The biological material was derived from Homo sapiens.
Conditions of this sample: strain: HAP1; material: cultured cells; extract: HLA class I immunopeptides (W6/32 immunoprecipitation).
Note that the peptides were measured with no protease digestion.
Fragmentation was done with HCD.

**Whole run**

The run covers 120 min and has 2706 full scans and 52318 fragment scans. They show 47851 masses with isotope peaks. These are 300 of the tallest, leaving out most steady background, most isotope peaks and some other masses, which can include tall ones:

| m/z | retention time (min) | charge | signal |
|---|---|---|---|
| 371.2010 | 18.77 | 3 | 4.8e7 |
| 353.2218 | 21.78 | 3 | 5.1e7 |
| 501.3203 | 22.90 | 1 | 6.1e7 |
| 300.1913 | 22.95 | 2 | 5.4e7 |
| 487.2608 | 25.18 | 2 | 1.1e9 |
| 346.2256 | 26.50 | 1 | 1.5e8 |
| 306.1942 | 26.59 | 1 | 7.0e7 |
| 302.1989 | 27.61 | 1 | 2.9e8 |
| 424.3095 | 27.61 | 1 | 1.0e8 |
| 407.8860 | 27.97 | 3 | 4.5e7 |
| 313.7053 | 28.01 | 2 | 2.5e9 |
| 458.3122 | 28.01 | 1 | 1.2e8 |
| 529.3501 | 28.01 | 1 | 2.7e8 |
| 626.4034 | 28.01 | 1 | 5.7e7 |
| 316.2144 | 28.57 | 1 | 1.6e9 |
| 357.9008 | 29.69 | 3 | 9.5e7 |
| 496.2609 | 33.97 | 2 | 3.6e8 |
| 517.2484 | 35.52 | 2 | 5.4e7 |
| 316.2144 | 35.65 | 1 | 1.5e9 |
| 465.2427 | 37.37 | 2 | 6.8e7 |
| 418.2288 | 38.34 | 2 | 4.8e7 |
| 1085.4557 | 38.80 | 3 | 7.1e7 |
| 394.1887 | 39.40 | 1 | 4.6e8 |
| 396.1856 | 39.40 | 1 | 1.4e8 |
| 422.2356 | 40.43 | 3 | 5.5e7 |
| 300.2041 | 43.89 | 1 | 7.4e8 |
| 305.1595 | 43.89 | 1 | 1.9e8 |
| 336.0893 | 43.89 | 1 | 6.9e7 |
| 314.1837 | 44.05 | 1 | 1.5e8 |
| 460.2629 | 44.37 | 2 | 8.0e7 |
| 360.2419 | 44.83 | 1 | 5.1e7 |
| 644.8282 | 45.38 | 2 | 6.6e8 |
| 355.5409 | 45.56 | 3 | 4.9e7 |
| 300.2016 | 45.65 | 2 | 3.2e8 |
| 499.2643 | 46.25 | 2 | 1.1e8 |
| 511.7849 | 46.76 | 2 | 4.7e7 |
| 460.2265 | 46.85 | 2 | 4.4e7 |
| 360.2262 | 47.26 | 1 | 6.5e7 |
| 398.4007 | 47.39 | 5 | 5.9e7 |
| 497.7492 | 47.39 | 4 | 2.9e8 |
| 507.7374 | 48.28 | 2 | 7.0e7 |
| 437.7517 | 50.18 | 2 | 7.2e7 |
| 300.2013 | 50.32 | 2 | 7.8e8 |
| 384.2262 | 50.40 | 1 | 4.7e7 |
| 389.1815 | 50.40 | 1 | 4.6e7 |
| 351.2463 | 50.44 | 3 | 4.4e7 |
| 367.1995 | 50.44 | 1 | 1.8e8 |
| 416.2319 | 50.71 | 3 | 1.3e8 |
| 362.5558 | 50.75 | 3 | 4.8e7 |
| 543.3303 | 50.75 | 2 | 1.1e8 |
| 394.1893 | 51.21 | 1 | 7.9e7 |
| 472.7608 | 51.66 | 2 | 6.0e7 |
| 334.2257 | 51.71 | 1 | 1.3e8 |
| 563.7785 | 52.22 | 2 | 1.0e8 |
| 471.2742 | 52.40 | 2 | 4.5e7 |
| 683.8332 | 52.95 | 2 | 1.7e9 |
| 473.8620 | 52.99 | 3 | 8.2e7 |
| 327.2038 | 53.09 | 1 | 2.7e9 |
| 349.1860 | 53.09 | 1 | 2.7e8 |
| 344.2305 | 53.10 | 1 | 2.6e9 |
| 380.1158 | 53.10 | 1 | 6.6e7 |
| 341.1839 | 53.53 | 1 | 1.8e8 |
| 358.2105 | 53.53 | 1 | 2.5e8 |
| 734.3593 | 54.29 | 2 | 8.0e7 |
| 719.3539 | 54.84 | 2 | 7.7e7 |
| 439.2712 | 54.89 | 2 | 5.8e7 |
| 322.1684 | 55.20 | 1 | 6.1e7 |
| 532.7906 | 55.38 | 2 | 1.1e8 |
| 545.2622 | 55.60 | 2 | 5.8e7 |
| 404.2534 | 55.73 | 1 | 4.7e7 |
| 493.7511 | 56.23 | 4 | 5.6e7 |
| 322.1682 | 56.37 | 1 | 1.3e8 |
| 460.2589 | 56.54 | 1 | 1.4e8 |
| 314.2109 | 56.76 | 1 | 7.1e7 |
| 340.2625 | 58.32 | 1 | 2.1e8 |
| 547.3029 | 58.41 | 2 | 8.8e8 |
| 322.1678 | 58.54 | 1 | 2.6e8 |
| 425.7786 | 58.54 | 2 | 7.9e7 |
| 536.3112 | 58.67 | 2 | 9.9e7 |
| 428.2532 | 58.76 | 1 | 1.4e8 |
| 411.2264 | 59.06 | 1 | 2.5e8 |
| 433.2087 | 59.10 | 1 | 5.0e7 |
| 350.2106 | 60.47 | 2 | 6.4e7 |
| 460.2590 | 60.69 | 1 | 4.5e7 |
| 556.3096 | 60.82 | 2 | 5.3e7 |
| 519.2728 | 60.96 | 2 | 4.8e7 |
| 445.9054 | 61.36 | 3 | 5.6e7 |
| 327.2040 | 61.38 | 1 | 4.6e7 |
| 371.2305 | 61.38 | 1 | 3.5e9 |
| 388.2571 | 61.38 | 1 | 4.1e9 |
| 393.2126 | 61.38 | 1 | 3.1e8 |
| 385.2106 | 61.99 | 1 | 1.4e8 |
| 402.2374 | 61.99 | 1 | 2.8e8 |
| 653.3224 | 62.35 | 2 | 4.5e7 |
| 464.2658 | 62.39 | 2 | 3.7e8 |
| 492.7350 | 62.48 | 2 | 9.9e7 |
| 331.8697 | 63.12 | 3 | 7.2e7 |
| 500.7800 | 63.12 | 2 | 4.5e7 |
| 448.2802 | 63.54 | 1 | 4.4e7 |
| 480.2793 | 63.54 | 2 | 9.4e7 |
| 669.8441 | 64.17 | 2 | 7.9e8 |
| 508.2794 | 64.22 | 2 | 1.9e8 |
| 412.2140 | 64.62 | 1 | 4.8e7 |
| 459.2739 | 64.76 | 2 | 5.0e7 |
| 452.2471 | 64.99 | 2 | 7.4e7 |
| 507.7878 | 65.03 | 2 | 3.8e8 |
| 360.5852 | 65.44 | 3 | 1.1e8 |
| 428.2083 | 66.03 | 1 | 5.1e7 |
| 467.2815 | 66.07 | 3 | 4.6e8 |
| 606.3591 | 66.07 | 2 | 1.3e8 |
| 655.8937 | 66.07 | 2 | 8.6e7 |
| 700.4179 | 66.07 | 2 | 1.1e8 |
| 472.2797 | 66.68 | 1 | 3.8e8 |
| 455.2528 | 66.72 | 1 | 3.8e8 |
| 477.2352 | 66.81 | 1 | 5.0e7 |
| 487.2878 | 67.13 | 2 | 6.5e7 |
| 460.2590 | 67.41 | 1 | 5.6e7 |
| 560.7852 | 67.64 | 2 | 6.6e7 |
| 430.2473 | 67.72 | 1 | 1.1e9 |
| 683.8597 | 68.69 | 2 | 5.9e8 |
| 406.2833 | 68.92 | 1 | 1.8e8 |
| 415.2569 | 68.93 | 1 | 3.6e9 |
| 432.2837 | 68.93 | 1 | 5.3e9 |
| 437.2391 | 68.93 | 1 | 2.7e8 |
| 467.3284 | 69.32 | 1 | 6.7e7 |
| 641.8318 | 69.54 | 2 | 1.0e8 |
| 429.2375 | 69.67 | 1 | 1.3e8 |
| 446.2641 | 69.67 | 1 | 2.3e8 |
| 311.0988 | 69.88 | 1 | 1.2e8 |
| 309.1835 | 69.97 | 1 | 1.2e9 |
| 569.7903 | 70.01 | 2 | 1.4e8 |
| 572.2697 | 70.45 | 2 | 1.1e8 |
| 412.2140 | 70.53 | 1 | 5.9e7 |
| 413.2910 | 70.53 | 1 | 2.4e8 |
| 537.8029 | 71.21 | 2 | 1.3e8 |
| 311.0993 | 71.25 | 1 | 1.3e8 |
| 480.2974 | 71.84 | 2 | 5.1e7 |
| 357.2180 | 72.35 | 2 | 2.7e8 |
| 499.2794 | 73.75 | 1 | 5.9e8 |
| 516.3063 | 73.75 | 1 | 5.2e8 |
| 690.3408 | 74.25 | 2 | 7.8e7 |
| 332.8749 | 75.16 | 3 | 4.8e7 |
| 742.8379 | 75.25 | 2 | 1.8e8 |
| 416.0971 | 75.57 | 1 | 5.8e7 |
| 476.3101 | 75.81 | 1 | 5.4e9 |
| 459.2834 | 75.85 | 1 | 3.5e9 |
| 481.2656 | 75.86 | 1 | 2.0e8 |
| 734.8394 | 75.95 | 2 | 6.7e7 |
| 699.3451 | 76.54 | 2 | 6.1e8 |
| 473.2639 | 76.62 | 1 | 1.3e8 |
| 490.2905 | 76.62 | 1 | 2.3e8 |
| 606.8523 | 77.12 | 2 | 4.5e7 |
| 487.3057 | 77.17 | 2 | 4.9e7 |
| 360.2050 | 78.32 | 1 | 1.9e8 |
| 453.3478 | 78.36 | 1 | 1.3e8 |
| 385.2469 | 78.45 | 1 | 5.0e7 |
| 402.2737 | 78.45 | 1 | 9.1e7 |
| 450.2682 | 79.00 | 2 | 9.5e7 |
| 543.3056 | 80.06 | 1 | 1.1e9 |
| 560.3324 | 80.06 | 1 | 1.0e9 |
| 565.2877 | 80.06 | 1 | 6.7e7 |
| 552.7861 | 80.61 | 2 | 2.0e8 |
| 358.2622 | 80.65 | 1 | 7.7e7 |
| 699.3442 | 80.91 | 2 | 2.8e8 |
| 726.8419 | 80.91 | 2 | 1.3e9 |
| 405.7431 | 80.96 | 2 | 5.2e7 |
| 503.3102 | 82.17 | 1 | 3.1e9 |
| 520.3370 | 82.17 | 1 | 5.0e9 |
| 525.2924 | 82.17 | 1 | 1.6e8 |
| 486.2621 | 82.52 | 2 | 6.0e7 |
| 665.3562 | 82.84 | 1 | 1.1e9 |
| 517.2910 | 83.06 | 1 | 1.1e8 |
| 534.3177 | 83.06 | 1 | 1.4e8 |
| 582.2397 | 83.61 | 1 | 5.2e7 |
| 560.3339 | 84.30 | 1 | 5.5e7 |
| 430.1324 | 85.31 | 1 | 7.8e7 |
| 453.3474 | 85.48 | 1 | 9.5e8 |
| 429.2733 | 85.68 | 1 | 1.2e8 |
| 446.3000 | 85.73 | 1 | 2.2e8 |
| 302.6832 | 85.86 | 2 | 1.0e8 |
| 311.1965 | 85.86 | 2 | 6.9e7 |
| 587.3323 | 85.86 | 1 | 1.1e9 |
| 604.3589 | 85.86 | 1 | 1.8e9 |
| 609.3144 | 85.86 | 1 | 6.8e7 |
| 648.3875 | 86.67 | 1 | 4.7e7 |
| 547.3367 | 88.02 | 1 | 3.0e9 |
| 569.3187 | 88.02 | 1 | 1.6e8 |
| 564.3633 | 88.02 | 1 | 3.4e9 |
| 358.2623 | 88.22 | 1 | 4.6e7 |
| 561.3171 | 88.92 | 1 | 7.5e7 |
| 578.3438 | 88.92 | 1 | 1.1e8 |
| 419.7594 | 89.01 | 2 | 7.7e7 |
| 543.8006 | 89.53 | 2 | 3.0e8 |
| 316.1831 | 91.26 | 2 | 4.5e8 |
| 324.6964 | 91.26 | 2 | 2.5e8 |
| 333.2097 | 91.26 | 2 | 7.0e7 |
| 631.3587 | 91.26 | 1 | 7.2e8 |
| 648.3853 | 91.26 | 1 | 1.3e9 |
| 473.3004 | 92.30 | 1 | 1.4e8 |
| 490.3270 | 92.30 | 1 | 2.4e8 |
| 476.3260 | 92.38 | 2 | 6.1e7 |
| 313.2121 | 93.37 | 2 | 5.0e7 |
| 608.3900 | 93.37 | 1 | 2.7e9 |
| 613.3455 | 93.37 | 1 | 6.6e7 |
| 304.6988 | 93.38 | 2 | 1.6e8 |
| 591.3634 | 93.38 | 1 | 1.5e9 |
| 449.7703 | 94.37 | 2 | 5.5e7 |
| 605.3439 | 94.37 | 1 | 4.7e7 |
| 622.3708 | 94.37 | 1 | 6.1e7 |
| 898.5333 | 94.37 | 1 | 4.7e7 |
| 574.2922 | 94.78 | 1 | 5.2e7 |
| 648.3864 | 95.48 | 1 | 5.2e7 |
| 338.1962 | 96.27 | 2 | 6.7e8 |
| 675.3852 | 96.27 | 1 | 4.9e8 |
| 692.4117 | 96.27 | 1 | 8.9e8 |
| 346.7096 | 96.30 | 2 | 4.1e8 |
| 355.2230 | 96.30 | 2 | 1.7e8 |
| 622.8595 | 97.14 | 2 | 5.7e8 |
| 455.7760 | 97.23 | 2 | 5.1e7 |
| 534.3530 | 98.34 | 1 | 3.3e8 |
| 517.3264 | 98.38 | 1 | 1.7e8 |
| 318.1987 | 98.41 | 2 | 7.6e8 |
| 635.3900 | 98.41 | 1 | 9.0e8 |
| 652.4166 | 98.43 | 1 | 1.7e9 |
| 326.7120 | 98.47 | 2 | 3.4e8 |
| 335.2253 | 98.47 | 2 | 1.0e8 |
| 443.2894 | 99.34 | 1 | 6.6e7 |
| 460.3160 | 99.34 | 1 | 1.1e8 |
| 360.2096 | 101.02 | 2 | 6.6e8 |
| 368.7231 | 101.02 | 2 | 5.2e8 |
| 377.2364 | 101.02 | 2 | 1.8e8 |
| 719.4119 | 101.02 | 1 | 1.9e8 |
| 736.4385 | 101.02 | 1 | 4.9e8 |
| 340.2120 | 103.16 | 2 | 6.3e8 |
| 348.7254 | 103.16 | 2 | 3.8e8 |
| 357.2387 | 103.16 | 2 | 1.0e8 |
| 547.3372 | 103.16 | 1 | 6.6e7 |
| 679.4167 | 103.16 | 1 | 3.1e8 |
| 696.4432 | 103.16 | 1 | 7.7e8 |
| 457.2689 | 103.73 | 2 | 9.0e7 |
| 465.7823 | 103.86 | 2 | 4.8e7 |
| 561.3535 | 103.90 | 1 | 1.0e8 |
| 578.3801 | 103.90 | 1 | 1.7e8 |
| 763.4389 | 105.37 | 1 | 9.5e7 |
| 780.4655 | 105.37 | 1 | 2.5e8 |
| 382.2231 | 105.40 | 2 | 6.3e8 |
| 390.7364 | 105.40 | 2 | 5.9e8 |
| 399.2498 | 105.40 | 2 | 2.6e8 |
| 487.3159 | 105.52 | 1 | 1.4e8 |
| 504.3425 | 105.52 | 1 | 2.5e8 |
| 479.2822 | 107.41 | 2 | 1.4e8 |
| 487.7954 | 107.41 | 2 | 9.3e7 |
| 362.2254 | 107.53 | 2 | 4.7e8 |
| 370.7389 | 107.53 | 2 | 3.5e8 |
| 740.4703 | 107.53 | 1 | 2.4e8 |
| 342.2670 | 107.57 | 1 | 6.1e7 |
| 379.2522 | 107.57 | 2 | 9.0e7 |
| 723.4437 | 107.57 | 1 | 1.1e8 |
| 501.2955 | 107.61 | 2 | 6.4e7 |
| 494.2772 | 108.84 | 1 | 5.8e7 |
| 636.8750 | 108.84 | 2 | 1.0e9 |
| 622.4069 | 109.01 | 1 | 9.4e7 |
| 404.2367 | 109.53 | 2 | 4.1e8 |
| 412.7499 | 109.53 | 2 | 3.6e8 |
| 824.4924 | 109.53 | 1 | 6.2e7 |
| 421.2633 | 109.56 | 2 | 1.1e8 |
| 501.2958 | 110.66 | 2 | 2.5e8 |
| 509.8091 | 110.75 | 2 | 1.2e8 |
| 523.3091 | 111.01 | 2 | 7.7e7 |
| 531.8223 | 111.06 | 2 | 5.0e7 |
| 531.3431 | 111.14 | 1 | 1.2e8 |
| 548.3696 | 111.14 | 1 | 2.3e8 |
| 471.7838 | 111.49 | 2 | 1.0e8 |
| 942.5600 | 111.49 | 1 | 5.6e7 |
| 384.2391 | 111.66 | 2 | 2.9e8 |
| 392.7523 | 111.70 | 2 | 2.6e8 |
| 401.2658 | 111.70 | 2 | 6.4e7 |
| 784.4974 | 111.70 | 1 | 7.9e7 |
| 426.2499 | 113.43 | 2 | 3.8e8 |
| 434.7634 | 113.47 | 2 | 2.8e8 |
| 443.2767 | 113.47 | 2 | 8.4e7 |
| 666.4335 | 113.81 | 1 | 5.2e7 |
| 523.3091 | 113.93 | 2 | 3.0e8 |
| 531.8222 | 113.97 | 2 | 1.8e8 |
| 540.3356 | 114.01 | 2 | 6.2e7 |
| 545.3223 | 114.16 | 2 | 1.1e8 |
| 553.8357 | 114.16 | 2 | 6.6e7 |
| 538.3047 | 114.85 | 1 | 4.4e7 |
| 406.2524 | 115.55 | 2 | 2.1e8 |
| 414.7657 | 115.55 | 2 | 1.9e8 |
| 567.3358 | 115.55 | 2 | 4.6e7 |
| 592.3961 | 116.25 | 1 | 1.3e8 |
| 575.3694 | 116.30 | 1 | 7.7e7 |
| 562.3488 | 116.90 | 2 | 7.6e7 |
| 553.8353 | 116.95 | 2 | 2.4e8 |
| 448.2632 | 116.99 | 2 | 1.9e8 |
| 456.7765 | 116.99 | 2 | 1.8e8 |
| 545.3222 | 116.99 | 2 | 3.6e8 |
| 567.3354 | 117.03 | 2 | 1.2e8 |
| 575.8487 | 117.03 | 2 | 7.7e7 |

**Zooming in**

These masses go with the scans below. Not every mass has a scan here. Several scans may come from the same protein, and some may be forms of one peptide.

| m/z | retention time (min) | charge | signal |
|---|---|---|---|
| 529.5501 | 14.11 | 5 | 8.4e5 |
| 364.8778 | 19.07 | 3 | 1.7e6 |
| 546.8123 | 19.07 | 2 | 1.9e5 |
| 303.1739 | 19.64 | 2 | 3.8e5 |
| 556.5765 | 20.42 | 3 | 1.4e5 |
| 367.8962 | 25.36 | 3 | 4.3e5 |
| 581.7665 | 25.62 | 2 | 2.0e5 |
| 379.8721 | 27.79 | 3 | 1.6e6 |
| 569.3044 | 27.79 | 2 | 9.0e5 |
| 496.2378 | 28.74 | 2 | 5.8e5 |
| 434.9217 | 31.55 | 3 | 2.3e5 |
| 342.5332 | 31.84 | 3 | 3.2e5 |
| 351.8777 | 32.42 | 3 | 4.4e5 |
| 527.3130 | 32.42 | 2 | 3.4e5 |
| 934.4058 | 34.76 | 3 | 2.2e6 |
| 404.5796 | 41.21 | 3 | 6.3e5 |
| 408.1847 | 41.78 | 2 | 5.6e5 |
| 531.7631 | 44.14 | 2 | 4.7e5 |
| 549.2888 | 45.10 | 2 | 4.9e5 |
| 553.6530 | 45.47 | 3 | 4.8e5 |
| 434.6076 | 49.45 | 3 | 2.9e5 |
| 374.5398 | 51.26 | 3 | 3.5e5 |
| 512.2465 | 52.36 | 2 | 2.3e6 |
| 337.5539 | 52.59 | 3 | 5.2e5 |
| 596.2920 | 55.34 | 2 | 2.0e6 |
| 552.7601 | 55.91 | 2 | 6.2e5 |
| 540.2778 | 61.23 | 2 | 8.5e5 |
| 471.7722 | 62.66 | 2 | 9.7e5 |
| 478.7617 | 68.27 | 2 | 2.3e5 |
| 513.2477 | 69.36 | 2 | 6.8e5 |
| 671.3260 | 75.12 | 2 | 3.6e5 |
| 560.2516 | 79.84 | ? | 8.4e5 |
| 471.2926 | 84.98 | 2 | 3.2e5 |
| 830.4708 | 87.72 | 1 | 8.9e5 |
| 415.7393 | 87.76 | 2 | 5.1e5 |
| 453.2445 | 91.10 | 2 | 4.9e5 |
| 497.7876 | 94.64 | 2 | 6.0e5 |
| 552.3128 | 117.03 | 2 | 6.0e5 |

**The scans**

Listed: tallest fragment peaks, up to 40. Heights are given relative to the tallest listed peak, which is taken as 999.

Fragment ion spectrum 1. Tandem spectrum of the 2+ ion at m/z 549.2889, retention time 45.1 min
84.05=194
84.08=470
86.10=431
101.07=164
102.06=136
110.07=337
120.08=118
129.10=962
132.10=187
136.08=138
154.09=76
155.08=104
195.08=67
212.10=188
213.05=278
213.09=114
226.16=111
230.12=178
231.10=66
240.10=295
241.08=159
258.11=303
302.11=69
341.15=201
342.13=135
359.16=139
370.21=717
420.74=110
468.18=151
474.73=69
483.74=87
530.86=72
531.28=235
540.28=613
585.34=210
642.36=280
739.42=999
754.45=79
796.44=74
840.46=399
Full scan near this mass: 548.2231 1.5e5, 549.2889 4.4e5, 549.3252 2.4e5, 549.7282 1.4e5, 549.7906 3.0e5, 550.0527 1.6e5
Matched peaks: 739.42 -> y(7), 370.21 -> y(7)^2, 540.28 -> precursor-18^2, 86.10 -> immonium L/I, 840.46 -> y(8), 258.11 -> b(2), 240.10 -> b(2)-18, 642.36 -> y(6), 585.34 -> y(5), 341.15 -> b(3)-18, 84.05 -> immonium E-18, 132.10 -> y(1), 230.12 -> a(2), 101.07 -> a(1), 241.08 -> b(2)-17, 359.16 -> b(3), 102.06 -> immonium E, 342.13 -> b(3)-17, 213.09 -> internal ET-18, 420.74 -> y(8)^2, 155.08 -> internal PG, 483.74 -> b(9)^2, 474.73 -> b(9)-18^2, 231.10 -> internal ET
Sequence: QETPGPREAL, probability 99%

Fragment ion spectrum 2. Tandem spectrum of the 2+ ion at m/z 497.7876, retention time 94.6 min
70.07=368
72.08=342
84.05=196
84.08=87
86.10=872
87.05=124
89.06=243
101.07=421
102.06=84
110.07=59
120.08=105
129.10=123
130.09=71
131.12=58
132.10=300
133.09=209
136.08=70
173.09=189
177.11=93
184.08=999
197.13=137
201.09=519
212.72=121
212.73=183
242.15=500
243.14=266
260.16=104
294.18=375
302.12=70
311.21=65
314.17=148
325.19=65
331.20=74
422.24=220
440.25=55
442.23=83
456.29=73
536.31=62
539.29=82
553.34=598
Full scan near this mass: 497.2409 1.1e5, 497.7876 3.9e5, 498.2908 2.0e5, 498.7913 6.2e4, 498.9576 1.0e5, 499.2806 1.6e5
Matched peaks: 86.10 -> immonium L/I, 553.34 -> y(5), 201.09 -> b(2), 242.15 -> y(2)-18, 101.07 -> immonium Q, 294.18 -> internal PPV, 70.07 -> immonium P, 72.08 -> immonium V, 132.10 -> y(1), 243.14 -> y(2)-17, 422.24 -> internal QPPV, 84.05 -> immonium E-18, 173.09 -> a(2), 314.17 -> b(3), 197.13 -> internal PV, 260.16 -> y(2), 102.06 -> immonium E, 442.23 -> b(4), 539.29 -> b(5), 456.29 -> y(4), 325.19 -> internal PVQ, 536.31 -> y(5)-17
Sequence: AELQPPVQL, probability 99%

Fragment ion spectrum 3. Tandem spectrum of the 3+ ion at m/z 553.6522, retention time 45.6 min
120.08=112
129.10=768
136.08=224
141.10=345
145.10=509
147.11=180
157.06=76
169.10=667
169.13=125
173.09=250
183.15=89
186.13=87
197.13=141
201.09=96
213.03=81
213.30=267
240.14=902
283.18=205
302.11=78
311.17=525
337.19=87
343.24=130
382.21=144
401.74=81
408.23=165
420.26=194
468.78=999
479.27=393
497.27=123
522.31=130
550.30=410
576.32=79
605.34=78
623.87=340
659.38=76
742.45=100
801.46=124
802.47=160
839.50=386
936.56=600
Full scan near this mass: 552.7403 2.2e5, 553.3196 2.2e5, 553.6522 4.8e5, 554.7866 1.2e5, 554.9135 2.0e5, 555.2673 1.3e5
Matched peaks: none made
Sequence: unassigned

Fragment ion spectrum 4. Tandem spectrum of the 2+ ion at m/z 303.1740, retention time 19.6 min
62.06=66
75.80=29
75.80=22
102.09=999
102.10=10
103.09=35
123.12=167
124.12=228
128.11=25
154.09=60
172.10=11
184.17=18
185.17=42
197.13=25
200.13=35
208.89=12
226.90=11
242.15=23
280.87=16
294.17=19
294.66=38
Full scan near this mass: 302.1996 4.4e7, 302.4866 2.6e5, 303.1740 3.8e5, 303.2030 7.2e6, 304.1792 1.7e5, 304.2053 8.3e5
Matched peaks: none made
Sequence: none found

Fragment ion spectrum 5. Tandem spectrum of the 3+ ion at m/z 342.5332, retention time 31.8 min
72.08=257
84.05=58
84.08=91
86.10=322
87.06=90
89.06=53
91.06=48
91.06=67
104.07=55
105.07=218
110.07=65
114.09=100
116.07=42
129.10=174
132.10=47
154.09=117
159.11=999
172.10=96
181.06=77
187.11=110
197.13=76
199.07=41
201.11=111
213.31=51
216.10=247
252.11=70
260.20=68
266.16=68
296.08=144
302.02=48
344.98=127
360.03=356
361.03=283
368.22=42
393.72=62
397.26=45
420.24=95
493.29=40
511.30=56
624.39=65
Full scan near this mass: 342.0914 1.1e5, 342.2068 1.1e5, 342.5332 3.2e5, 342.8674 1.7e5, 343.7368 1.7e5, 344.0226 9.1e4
Matched peaks: 159.11 -> a(2), 86.10 -> immonium L/I, 72.08 -> immonium V, 216.10 -> internal SQ, 187.11 -> b(2), 114.09 -> y(1)-18, 420.24 -> y(7)^2, 84.08 -> immonium K-17, 87.06 -> immonium N, 252.11 -> internal NH, 266.16 -> internal HK, 260.20 -> y(2), 110.07 -> immonium H, 624.39 -> y(5), 84.05 -> immonium Q-17, 511.30 -> y(4), 132.10 -> y(1), 397.26 -> y(3), 368.22 -> y(6)-17^2, 493.29 -> y(4)-18
Sequence: SVSQINHKL, probability 99%

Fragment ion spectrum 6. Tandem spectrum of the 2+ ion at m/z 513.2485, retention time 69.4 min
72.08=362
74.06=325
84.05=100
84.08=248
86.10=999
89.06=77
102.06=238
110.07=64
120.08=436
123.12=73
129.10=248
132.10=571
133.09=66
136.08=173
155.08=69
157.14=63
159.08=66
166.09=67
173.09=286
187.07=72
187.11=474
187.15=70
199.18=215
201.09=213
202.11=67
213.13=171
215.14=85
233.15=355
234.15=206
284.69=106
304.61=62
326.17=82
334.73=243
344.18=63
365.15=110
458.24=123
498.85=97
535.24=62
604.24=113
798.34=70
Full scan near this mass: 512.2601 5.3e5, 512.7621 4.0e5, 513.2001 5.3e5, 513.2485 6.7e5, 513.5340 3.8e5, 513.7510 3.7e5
Matched peaks: 86.10 -> immonium L/I, 132.10 -> y(1), 72.08 -> immonium V, 233.15 -> y(2), 74.06 -> immonium T, 173.09 -> a(2), 102.06 -> immonium E, 201.09 -> b(2), 136.08 -> immonium Y, 365.15 -> internal NSY, 84.05 -> immonium E-18, 215.14 -> y(2)-18, 344.18 -> y(3)-18
Sequence: AENSYVETL, probability 90%

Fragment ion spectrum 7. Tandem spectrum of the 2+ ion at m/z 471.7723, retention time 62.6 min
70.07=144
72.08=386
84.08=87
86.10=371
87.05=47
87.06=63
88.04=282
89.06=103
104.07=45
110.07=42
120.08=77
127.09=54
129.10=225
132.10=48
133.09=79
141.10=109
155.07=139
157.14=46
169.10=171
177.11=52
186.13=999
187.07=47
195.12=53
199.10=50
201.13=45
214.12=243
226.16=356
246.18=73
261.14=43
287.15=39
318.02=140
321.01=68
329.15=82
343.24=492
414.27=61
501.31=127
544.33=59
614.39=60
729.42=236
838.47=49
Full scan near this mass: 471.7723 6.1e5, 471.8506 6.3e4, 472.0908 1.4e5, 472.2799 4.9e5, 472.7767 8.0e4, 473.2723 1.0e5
Matched peaks: 186.13 -> a(2), 343.24 -> y(3), 72.08 -> immonium V, 86.10 -> immonium L/I, 226.16 -> internal PK, 88.04 -> immonium D, 214.12 -> b(2), 729.42 -> y(7), 169.10 -> internal AP, 70.07 -> immonium P, 501.31 -> y(5), 141.10 -> internal AP-28, 84.08 -> immonium K-17, 329.15 -> b(3), 246.18 -> y(2), 87.06 -> a(1), 414.27 -> y(4), 614.39 -> y(6), 201.13 -> internal IS
Sequence: NVDISAPKV, probability 99%

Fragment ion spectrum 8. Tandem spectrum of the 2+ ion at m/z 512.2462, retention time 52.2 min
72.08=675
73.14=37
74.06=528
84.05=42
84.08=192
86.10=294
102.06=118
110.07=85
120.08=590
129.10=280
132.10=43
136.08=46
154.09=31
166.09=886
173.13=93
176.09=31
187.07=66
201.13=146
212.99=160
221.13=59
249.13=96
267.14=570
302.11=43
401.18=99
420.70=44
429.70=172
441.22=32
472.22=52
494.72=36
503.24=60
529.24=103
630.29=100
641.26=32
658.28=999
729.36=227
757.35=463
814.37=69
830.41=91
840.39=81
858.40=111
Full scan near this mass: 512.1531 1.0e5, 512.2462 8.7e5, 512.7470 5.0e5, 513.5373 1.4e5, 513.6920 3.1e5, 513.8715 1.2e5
Matched peaks: 658.28 -> b(6), 166.09 -> y(1), 72.08 -> immonium V, 120.08 -> immonium F, 267.14 -> y(2), 74.06 -> immonium T, 757.35 -> b(7), 729.36 -> a(7), 429.70 -> b(8)^2, 201.13 -> internal VT, 102.06 -> immonium E, 858.40 -> b(8), 529.24 -> b(5), 630.29 -> a(6), 401.18 -> b(3), 249.13 -> y(2)-18, 173.13 -> internal VT-28, 830.41 -> a(8), 840.39 -> b(8)-18, 187.07 -> internal DA, 503.24 -> precursor-18^2, 472.22 -> b(4), 420.70 -> b(8)-18^2, 84.05 -> immonium E-18, 641.26 -> b(6)-17
Sequence: REDAGEVTF, probability 99%

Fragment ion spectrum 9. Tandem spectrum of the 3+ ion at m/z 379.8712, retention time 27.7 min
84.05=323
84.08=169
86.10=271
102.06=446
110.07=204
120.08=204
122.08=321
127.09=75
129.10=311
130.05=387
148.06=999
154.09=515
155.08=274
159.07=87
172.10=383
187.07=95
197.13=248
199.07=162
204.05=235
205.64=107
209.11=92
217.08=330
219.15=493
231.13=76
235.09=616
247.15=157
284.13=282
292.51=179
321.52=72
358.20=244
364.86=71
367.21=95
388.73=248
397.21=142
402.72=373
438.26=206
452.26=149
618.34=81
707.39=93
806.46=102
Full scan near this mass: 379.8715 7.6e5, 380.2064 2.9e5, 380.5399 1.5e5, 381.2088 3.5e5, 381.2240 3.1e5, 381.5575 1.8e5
Matched peaks: 148.06 -> y(1), 235.09 -> y(2), 102.06 -> immonium E, 130.05 -> y(1)-18, 402.72 -> b(8)^2, 217.08 -> y(2)-18, 84.05 -> immonium E-18, 284.13 -> b(3), 155.08 -> b(2), 86.10 -> immonium L/I, 358.20 -> b(7)-18^2, 110.07 -> immonium H, 84.08 -> immonium K-17, 452.26 -> b(9)^2, 397.21 -> b(4), 367.21 -> b(7)^2, 187.07 -> internal GE, 209.11 -> internal HA, 127.09 -> a(2)
Sequence: PGELAKHAVSE, probability 99%

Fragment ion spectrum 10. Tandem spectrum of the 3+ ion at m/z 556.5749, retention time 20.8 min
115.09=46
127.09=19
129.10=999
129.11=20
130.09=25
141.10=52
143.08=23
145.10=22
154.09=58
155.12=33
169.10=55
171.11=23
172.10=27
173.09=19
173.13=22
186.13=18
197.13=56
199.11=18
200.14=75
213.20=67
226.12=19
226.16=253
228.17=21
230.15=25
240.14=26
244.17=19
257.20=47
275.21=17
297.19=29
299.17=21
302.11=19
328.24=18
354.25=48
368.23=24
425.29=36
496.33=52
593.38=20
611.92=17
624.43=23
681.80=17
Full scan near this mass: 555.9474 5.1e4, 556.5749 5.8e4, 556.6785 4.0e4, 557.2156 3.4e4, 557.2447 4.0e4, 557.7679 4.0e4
Matched peaks: none made
Sequence: no peptide assigned

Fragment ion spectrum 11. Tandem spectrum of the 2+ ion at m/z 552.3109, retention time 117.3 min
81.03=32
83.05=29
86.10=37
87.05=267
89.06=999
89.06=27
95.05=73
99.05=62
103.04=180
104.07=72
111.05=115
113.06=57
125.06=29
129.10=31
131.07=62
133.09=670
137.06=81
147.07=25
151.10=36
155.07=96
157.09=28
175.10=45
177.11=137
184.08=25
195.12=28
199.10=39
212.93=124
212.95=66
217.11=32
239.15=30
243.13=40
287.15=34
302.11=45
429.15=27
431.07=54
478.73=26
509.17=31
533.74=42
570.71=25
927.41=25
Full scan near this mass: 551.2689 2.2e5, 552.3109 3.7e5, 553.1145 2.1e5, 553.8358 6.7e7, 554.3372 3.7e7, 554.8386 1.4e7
Matched peaks: none made
Sequence: no peptide assigned

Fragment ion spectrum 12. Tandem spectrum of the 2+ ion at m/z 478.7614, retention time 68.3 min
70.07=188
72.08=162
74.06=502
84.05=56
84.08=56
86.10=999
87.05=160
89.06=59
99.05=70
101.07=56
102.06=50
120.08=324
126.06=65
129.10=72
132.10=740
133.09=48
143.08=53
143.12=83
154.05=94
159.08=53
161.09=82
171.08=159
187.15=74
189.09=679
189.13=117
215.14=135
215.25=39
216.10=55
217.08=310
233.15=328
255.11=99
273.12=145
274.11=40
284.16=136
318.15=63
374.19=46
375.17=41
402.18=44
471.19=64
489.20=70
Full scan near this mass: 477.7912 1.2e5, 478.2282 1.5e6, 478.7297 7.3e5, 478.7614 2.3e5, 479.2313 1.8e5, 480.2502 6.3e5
Matched peaks: 86.10 -> immonium L/I, 132.10 -> y(1), 74.06 -> immonium T, 70.07 -> immonium P, 189.13 -> y(2), 101.07 -> a(1), 84.05 -> immonium E-18, 102.06 -> immonium E
Sequence: QELPAQTGL, probability 40% or TNGVPVSVSP, probability 5%

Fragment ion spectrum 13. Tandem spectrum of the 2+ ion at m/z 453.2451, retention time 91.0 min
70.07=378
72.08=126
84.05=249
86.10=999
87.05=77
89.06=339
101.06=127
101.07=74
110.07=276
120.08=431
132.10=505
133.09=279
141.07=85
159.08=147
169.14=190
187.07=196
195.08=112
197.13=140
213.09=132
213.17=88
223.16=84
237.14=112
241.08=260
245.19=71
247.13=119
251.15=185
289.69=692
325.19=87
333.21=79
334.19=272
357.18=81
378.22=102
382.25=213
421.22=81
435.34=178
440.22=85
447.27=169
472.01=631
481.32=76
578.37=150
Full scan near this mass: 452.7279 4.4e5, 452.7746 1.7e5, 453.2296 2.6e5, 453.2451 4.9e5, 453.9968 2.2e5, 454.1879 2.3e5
Matched peaks: 86.10 -> immonium L/I, 289.69 -> y(5)^2, 132.10 -> y(1), 70.07 -> immonium P, 110.07 -> immonium H, 334.19 -> internal PVH, 241.08 -> b(2), 84.05 -> a(1), 382.25 -> y(3), 169.14 -> internal PV-28, 251.15 -> internal HI, 447.27 -> internal PVHI, 578.37 -> y(5), 197.13 -> internal PV, 213.09 -> a(2), 72.08 -> immonium V, 237.14 -> internal VH, 223.16 -> internal HI-28, 421.22 -> internal SPVH, 333.21 -> y(6)^2, 481.32 -> y(4), 101.07 -> immonium Q, 245.19 -> y(2)
Sequence: [-17.0265]-QESPVHIL, probability 99%

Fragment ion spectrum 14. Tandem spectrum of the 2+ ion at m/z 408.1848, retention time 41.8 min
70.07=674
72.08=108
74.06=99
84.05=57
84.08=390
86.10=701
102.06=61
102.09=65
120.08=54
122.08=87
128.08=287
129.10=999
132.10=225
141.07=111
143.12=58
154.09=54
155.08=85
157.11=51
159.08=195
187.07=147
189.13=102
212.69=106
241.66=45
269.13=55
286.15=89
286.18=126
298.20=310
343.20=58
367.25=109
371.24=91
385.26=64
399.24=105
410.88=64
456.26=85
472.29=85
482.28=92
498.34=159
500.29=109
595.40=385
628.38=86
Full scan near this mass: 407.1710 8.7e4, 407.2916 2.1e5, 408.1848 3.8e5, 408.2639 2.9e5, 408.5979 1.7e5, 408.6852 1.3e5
Matched peaks: 86.10 -> immonium L/I, 70.07 -> immonium P, 132.10 -> y(1), 159.08 -> a(2), 187.07 -> b(2), 286.18 -> y(3), 189.13 -> y(2), 102.06 -> immonium E, 343.20 -> y(4), 84.05 -> immonium E-18, 269.13 -> internal NGP
Sequence: GEGDNGPGL, probability 99%

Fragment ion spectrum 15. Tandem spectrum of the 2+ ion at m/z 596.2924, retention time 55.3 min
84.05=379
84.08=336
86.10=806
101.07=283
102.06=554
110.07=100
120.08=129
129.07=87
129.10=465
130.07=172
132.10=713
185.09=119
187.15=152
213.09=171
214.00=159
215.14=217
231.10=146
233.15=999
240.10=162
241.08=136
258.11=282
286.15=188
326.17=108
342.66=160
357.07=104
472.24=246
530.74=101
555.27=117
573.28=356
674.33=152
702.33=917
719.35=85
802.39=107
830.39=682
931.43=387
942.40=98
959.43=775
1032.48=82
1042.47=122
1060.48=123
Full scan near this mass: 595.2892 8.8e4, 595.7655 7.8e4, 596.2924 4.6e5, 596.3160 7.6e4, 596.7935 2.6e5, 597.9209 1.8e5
Matched peaks: 233.15 -> y(2), 702.33 -> b(5), 86.10 -> immonium L/I, 959.43 -> b(7), 132.10 -> y(1), 830.39 -> b(6), 102.06 -> immonium E, 931.43 -> a(7), 84.05 -> immonium E-18, 573.28 -> b(4), 101.07 -> immonium Q, 258.11 -> internal EQ, 472.24 -> b(3), 215.14 -> y(2)-18, 286.15 -> b(2), 213.09 -> internal TE-18, 240.10 -> internal EQ-18, 342.66 -> b(5)-18^2, 674.33 -> a(5), 231.10 -> internal TE, 1060.48 -> b(8), 1042.47 -> b(8)-18, 555.27 -> b(4)-18, 802.39 -> a(6), 530.74 -> b(8)^2, 942.40 -> b(7)-17, 1032.48 -> a(8)
Sequence: REWTEQETL, probability 99%

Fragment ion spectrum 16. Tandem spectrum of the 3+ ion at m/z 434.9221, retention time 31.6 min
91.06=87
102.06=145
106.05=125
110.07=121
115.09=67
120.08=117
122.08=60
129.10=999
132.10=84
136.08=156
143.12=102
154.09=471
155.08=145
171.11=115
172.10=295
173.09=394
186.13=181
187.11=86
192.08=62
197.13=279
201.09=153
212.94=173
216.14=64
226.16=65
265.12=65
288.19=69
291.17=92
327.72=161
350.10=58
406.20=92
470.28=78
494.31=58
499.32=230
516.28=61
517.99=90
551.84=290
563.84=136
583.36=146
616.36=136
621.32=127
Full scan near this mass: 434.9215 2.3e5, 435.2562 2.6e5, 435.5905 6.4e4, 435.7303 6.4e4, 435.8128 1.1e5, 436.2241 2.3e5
Matched peaks: 173.09 -> a(2), 551.84 -> y(10)^2, 201.09 -> b(2), 583.36 -> b(5), 102.06 -> immonium E, 616.36 -> y(11)^2, 621.32 -> y(6), 106.05 -> y(1), 291.17 -> y(3), 406.20 -> y(4), 470.28 -> b(4), 216.14 -> y(2)-18, 516.28 -> y(5)-18
Sequence: AEIRLVSKDGKS, probability 99%

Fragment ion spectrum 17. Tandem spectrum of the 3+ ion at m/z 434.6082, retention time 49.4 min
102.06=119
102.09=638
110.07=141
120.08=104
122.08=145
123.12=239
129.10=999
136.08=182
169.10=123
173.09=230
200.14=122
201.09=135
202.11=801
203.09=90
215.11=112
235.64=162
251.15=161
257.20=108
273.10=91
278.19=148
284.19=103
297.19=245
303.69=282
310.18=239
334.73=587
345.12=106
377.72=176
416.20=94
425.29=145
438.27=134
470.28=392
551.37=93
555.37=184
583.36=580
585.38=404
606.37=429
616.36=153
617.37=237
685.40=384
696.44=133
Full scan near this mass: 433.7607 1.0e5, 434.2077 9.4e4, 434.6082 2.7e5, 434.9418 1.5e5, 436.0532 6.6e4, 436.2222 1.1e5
Matched peaks: 583.36 -> b(5), 606.37 -> y(5), 470.28 -> b(4), 303.69 -> y(5)^2, 297.19 -> internal PAK, 310.18 -> y(2), 173.09 -> a(2), 555.37 -> a(5), 136.08 -> immonium Y, 235.64 -> b(4)^2, 425.29 -> internal PAKK, 201.09 -> b(2), 438.27 -> y(3), 696.44 -> b(6), 102.06 -> immonium E, 551.37 -> y(9)^2
Sequence: AEIRIIPAKKY, probability 95%

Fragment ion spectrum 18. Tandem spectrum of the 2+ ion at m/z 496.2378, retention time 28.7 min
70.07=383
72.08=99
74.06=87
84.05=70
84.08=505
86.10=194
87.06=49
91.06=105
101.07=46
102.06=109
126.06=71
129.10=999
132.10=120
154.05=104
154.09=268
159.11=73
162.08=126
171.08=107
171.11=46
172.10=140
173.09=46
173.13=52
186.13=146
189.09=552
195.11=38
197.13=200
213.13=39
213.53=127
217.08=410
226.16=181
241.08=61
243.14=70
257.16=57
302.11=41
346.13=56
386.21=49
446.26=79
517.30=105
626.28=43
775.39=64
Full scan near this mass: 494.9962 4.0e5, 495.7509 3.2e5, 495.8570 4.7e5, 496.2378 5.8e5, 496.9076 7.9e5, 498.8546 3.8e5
Matched peaks: 189.09 -> a(2), 84.08 -> immonium K-17, 217.08 -> b(2), 86.10 -> immonium L/I, 132.10 -> y(1), 102.06 -> immonium E, 517.30 -> y(5), 446.26 -> y(4), 243.14 -> y(2)-18, 84.05 -> immonium E-18, 775.39 -> y(7), 257.16 -> internal AGK, 346.13 -> b(3), 386.21 -> internal EAGK
Sequence: SEEEAGKEL, probability 90% or SEEEQKEL, probability 10%

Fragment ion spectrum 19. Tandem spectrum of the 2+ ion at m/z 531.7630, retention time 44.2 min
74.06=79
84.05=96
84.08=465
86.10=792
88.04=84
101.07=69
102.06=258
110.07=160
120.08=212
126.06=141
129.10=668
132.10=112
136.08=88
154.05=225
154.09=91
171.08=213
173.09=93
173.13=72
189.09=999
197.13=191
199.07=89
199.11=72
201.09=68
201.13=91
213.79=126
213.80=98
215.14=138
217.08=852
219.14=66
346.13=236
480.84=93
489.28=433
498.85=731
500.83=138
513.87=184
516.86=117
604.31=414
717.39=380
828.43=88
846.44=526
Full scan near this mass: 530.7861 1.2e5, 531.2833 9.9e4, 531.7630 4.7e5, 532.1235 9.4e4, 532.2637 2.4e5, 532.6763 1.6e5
Matched peaks: 189.09 -> a(2), 217.08 -> b(2), 86.10 -> immonium L/I, 846.44 -> y(7), 489.28 -> y(4), 604.31 -> y(5), 717.39 -> y(6), 102.06 -> immonium E, 346.13 -> b(3), 132.10 -> y(1), 84.05 -> immonium E-18, 201.13 -> y(2)-18, 199.07 -> b(2)-18, 828.43 -> y(7)-18, 88.04 -> immonium D, 219.14 -> y(2)
Sequence: SEELDNRSL, probability 99%

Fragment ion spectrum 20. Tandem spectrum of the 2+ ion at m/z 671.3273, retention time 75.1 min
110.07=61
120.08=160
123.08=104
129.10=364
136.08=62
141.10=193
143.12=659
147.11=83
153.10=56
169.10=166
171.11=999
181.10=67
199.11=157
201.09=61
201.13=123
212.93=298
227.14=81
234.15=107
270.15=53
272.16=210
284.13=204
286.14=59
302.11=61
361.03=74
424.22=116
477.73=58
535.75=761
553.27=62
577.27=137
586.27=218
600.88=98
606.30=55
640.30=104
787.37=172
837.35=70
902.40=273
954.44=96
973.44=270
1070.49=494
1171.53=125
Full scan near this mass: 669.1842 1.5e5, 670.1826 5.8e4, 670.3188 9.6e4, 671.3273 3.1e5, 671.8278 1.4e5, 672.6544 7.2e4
Matched peaks: none made
Sequence: none found

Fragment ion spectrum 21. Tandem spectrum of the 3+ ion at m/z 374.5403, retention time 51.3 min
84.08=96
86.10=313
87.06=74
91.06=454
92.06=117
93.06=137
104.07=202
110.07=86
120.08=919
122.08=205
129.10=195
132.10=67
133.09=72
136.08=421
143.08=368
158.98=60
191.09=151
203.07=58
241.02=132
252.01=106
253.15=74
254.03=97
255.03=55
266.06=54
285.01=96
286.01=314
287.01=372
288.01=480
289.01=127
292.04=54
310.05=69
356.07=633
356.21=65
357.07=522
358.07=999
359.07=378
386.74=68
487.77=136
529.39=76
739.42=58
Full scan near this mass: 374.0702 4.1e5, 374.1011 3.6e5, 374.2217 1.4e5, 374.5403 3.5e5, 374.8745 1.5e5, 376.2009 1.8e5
Matched peaks: 120.08 -> immonium F, 86.10 -> immonium L/I, 487.77 -> y(8)^2, 84.08 -> immonium K-17, 529.39 -> y(4), 87.06 -> immonium N, 386.74 -> y(6)^2, 132.10 -> y(1)
Sequence: FSDNEIRKL, probability 99%

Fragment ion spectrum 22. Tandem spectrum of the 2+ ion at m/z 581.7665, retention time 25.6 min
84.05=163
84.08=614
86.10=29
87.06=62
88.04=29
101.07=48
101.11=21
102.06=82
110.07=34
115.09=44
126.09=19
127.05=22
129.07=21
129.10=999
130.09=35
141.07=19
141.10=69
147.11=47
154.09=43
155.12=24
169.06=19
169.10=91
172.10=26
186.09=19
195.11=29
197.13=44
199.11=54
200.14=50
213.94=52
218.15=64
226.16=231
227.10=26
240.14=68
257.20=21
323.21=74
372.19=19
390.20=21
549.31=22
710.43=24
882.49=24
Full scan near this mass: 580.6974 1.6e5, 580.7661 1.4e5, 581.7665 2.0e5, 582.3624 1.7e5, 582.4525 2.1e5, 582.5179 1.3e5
Matched peaks: none made
Sequence: none found

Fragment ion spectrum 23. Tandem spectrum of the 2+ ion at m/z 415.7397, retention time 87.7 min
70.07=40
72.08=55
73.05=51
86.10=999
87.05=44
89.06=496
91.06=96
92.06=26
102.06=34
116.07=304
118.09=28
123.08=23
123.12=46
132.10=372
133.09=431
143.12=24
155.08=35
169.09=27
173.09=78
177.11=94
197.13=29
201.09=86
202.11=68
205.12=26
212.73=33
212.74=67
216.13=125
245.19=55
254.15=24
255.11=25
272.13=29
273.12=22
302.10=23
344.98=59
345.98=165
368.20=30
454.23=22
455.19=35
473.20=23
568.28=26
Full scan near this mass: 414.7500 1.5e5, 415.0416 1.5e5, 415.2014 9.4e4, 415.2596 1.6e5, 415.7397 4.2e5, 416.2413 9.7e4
Matched peaks: 86.10 -> immonium L/I, 132.10 -> y(1), 201.09 -> b(2), 173.09 -> a(2), 245.19 -> y(2), 455.19 -> b(6)-18, 102.06 -> immonium E, 272.13 -> b(3), 568.28 -> b(7)-18, 473.20 -> b(6), 273.12 -> internal AGGS
Sequence: AEAGGSLLL, probability 99%

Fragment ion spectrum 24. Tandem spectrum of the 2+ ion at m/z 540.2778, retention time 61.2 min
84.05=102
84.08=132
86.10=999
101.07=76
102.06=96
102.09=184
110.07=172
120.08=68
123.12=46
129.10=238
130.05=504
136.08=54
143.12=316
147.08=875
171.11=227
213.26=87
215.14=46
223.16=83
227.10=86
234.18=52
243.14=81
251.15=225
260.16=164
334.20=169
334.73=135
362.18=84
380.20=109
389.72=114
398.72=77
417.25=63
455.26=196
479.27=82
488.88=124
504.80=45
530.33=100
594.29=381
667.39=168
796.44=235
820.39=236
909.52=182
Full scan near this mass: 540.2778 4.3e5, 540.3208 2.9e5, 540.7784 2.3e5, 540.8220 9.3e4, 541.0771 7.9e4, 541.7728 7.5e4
Matched peaks: 86.10 -> immonium L/I, 147.08 -> y(1), 130.05 -> y(1)-17, 594.29 -> b(5), 820.39 -> b(7), 251.15 -> b(2), 110.07 -> immonium H, 260.16 -> y(2), 380.20 -> b(3), 84.05 -> immonium E-18, 102.06 -> immonium E, 227.10 -> internal PE, 362.18 -> b(3)-18, 223.16 -> a(2), 479.27 -> b(4), 243.14 -> y(2)-17, 101.07 -> immonium Q
Sequence: HLEVDPEIQ, probability 99%

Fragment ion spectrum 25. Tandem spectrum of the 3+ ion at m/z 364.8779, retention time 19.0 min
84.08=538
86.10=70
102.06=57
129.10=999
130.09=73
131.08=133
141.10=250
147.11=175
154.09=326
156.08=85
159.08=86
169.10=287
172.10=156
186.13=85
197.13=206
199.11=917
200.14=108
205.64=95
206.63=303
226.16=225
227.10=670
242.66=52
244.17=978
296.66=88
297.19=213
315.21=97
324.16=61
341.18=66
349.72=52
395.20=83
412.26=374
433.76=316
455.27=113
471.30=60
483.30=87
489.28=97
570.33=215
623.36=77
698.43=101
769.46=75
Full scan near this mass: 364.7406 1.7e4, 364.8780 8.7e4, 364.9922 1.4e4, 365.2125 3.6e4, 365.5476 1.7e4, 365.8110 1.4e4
Matched peaks: 129.10 -> y(1)-18, 244.17 -> y(2), 199.11 -> a(2), 227.10 -> b(2), 84.08 -> immonium K-17, 412.26 -> y(4), 433.76 -> y(9)^2, 206.63 -> y(4)^2, 169.10 -> internal PA, 141.10 -> internal PA-28, 226.16 -> y(2)-18, 570.33 -> y(6), 297.19 -> y(3)-18, 147.11 -> y(1), 131.08 -> internal SA-28, 455.27 -> internal PAKSA, 200.14 -> internal AK, 698.43 -> y(7), 489.28 -> y(10)-18^2, 315.21 -> y(3), 296.66 -> b(6)-18^2, 483.30 -> y(5), 159.08 -> internal SA, 395.20 -> b(4), 769.46 -> y(8), 130.09 -> y(1)-17, 341.18 -> b(7)^2, 324.16 -> b(3), 102.06 -> immonium E, 349.72 -> y(7)^2
Sequence: PEPAKSAPAPK, probability 99%

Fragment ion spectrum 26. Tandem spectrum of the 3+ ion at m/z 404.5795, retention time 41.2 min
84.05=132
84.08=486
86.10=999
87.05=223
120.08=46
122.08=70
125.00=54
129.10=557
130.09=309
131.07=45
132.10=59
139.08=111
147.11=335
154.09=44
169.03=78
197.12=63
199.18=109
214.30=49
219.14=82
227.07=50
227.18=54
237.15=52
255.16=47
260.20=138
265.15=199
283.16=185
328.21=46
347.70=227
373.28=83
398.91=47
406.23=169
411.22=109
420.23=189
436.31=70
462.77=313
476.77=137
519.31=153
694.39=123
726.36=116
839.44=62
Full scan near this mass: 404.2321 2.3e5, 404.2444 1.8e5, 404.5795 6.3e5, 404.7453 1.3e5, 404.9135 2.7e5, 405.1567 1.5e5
Matched peaks: 86.10 -> immonium L/I, 129.10 -> y(1)-18, 84.08 -> immonium K-17, 147.11 -> y(1), 130.09 -> y(1)-17, 420.23 -> b(7)^2, 260.20 -> y(2), 476.77 -> b(8)^2, 84.05 -> a(1), 726.36 -> b(6), 199.18 -> internal II-28, 411.22 -> b(7)-18^2, 373.28 -> y(3), 436.31 -> y(7)^2, 839.44 -> b(7), 227.18 -> internal II, 227.07 -> b(2), 398.91 -> precursor-17^3
Sequence: [-17.0265]-QDNTRKIIIK, probability 98%

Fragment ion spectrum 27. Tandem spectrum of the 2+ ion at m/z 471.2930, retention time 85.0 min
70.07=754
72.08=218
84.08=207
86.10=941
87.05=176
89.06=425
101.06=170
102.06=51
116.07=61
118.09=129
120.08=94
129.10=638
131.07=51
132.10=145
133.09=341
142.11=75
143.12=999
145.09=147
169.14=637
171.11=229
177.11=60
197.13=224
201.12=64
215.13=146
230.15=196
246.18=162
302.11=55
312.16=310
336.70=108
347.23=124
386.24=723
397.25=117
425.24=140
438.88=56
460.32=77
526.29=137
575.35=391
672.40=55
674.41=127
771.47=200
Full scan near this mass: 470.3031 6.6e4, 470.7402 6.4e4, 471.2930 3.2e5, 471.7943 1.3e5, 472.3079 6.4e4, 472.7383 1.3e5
Matched peaks: 143.12 -> a(2), 86.10 -> immonium L/I, 70.07 -> immonium P, 386.24 -> y(7)^2, 169.14 -> internal PV-28, 575.35 -> y(5), 312.16 -> internal PVD, 171.11 -> b(2), 197.13 -> internal PV, 72.08 -> immonium V, 84.08 -> immonium K-17, 771.47 -> y(7), 230.15 -> internal TK, 246.18 -> y(2), 425.24 -> internal LPVD, 526.29 -> internal PVDIT, 118.09 -> y(1), 674.41 -> y(6), 347.23 -> y(3), 460.32 -> y(4)
Sequence: GLPVDITKV, probability 99%

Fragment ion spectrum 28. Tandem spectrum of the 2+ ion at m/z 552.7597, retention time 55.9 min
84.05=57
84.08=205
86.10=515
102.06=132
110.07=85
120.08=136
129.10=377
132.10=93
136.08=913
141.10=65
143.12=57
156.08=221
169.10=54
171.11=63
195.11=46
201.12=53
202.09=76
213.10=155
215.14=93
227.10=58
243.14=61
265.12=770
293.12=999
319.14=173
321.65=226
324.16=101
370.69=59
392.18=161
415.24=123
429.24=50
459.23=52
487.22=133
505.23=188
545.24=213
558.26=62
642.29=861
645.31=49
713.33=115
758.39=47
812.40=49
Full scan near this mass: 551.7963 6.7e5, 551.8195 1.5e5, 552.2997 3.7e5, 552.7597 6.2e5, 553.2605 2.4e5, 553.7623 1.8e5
Matched peaks: 293.12 -> b(2), 136.08 -> immonium Y, 642.29 -> y(5), 265.12 -> a(2), 321.65 -> y(5)^2, 156.08 -> y(1), 545.24 -> y(4), 319.14 -> y(2), 392.18 -> b(3), 487.22 -> internal PPEY, 102.06 -> immonium E, 713.33 -> y(6), 324.16 -> internal PPE, 110.07 -> immonium H, 141.10 -> internal AP-28, 171.11 -> internal VA, 227.10 -> internal PE, 143.12 -> internal VA-28, 84.05 -> immonium E-18, 169.10 -> internal AP, 812.40 -> y(7), 195.11 -> internal PP
Sequence: YEVAPPEYH, probability 99%

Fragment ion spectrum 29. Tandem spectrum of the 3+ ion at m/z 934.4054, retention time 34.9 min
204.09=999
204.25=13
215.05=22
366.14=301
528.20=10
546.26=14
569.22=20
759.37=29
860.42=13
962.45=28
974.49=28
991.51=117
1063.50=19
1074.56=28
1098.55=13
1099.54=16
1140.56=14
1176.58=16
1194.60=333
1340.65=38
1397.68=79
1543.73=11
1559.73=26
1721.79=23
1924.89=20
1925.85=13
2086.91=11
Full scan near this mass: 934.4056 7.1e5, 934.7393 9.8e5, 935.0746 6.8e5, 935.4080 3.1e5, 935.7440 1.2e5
Matched peaks: none made
Sequence: not identified

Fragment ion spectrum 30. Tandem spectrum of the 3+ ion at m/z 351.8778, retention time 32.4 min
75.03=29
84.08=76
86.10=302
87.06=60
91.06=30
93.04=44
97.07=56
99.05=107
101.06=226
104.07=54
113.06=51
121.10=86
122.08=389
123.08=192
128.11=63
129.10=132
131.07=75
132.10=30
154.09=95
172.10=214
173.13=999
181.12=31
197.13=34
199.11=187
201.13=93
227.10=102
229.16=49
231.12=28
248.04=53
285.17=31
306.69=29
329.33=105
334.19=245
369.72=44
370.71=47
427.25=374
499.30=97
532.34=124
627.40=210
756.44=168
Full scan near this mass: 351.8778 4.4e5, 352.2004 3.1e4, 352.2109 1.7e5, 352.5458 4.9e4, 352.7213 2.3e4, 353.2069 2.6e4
Matched peaks: 173.13 -> a(2), 427.25 -> y(7)^2, 86.10 -> immonium L/I, 627.40 -> y(5), 199.11 -> internal PE-28, 756.44 -> y(6), 227.10 -> internal PE, 499.30 -> y(4), 201.13 -> b(2), 84.08 -> immonium K-17, 87.06 -> immonium N, 229.16 -> y(2), 369.72 -> y(6)-18^2, 285.17 -> y(7)^3, 132.10 -> y(1)
Sequence: SIPEKNRPL, probability 99%

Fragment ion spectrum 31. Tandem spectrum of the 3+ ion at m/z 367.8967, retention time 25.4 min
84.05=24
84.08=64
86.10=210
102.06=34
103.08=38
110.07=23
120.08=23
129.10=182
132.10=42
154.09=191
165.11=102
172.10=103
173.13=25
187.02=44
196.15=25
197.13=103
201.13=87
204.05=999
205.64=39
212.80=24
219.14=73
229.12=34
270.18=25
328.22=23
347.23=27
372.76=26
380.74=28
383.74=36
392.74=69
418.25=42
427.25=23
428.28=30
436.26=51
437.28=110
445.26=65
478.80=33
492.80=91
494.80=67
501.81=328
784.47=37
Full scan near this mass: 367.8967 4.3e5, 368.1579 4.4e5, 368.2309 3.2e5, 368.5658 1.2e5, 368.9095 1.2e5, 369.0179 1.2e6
Matched peaks: 501.81 -> y(8)^2, 86.10 -> immonium L/I, 437.28 -> y(7)^2, 165.11 -> y(3)-18^2, 492.80 -> y(8)-18^2, 201.13 -> a(2), 219.14 -> y(2), 84.08 -> immonium K-17, 132.10 -> y(1), 229.12 -> b(2), 102.06 -> immonium E, 428.28 -> y(7)-18^2, 347.23 -> y(3), 372.76 -> y(6)^2, 84.05 -> immonium E-18
Sequence: VEERKIKSL, probability 99%

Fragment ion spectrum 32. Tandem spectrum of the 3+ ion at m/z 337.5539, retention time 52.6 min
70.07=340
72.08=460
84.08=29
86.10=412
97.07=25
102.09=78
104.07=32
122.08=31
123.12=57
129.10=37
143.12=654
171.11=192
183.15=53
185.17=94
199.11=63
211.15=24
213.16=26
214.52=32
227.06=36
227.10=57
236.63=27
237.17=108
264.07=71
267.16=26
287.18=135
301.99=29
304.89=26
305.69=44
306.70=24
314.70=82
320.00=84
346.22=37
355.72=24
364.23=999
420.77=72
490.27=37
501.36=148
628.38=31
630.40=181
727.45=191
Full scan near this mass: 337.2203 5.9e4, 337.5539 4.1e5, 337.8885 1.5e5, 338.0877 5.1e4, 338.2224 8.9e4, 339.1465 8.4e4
Matched peaks: 364.23 -> y(6)^2, 143.12 -> a(2), 72.08 -> immonium V, 86.10 -> immonium L/I, 70.07 -> immonium P, 171.11 -> b(2), 727.45 -> y(6), 630.40 -> y(5), 501.36 -> y(4), 185.17 -> internal VL-28, 420.77 -> y(7)^2, 199.11 -> internal PE-28, 227.10 -> internal PE, 183.15 -> internal LP-28, 84.08 -> immonium K-17, 213.16 -> internal VL, 355.72 -> y(6)-17^2, 211.15 -> internal LP, 306.70 -> y(5)-18^2
Sequence: AVLPEVRKV, probability 99%

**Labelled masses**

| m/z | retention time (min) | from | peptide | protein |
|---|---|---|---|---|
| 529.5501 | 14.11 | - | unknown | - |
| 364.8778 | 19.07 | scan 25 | PEPAKSAPAPK | H2BC4 (or a close relative) |
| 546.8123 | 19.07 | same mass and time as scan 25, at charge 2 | PEPAKSAPAPK | H2BC4 (or a close relative) |
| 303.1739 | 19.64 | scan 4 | unknown | - |
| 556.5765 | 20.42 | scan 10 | unknown | - |
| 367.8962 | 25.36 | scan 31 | VEERKIKSL | SMARCC1 (or a close relative) |
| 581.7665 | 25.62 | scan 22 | unknown | - |
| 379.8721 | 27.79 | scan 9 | PGELAKHAVSE | H2BC4 (or a close relative) |
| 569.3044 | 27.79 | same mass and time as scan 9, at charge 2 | PGELAKHAVSE | H2BC4 (or a close relative) |
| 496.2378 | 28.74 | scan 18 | SEEEAGKEL | IWS1 |
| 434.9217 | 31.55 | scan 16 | AEIRLVSKDGKS | NCL |
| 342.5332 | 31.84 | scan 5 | SVSQINHKL | GOPC |
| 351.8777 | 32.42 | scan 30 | SIPEKNRPL | DHFR (or a close relative) |
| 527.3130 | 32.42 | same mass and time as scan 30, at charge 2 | SIPEKNRPL | DHFR (or a close relative) |
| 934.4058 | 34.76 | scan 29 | unknown | - |
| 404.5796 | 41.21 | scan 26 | [-17.0265]-QDNTRKIIIK | PIP |
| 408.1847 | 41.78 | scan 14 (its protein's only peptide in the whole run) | GEGDNGPGL | SIRT1 (rests on one peptide) |
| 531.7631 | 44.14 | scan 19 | SEELDNRSL | SMC4 |
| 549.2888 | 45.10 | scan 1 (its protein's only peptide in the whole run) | QETPGPREAL | ZSCAN31 (or a close relative) (rests on one peptide) |
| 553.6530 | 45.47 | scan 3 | unknown | - |
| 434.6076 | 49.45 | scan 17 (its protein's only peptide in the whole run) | AEIRIIPAKKY | DHCR24 (rests on one peptide) |
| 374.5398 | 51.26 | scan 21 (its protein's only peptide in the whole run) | FSDNEIRKL | SNRPA1 (rests on one peptide) |
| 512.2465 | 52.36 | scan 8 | REDAGEVTF | OBSL1 |
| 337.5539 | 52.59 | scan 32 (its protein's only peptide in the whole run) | AVLPEVRKV | ARSG (rests on one peptide) |
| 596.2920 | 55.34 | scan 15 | REWTEQETL | SMARCC1 (or a close relative) |
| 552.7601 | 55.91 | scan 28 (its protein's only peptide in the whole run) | YEVAPPEYH | MORF4L1 (rests on one peptide) |
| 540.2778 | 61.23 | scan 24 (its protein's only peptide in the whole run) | HLEVDPEIQ | KRT77 (or a close relative), a contaminant (rests on one peptide) |
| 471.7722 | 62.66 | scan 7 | NVDISAPKV | AHNAK |
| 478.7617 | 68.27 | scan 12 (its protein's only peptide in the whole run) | QELPAQTGL (only a guess) | Uncharacterized protein FLJ45252 (Q6ZSR9), if the peptide is right (rests on one peptide) |
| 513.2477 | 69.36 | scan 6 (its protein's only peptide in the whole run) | AENSYVETL | RRP9 (rests on one peptide) |
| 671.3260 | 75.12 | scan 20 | unknown | - |
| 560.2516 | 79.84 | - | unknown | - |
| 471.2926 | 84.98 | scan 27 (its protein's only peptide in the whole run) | GLPVDITKV | CC2D1A (rests on one peptide) |
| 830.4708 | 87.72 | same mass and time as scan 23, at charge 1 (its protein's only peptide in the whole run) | AEAGGSLLL | EBPL (rests on one peptide) |
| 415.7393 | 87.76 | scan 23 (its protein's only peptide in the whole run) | AEAGGSLLL | EBPL (rests on one peptide) |
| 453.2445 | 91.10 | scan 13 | [-17.0265]-QESPVHIL | OBSL1 |
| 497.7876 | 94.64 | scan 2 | AELQPPVQL | CAMSAP1 |
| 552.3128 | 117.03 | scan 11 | unknown | - |

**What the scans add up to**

- Scans 8 and 13: 2 peptides of Obscurin-like protein 1 (OBSL1, O75147). These scans cover residues 489-497 and 711-718 of its 1896 residues.
- Scans 9 and 25: 2 peptides of Histone H2B type 1-C/E/F/G/I (H2BC4, P62807). These scans cover residues 2-12 and 104-114 of its 126 residues. Each could also come from a close relative.
- Scans 15 and 31: 2 peptides of SWI/SNF complex subunit SMARCC1 (SMARCC1, Q92922). These scans cover residues 621-629 and 887-895 of its 1105 residues. Each could also come from a close relative.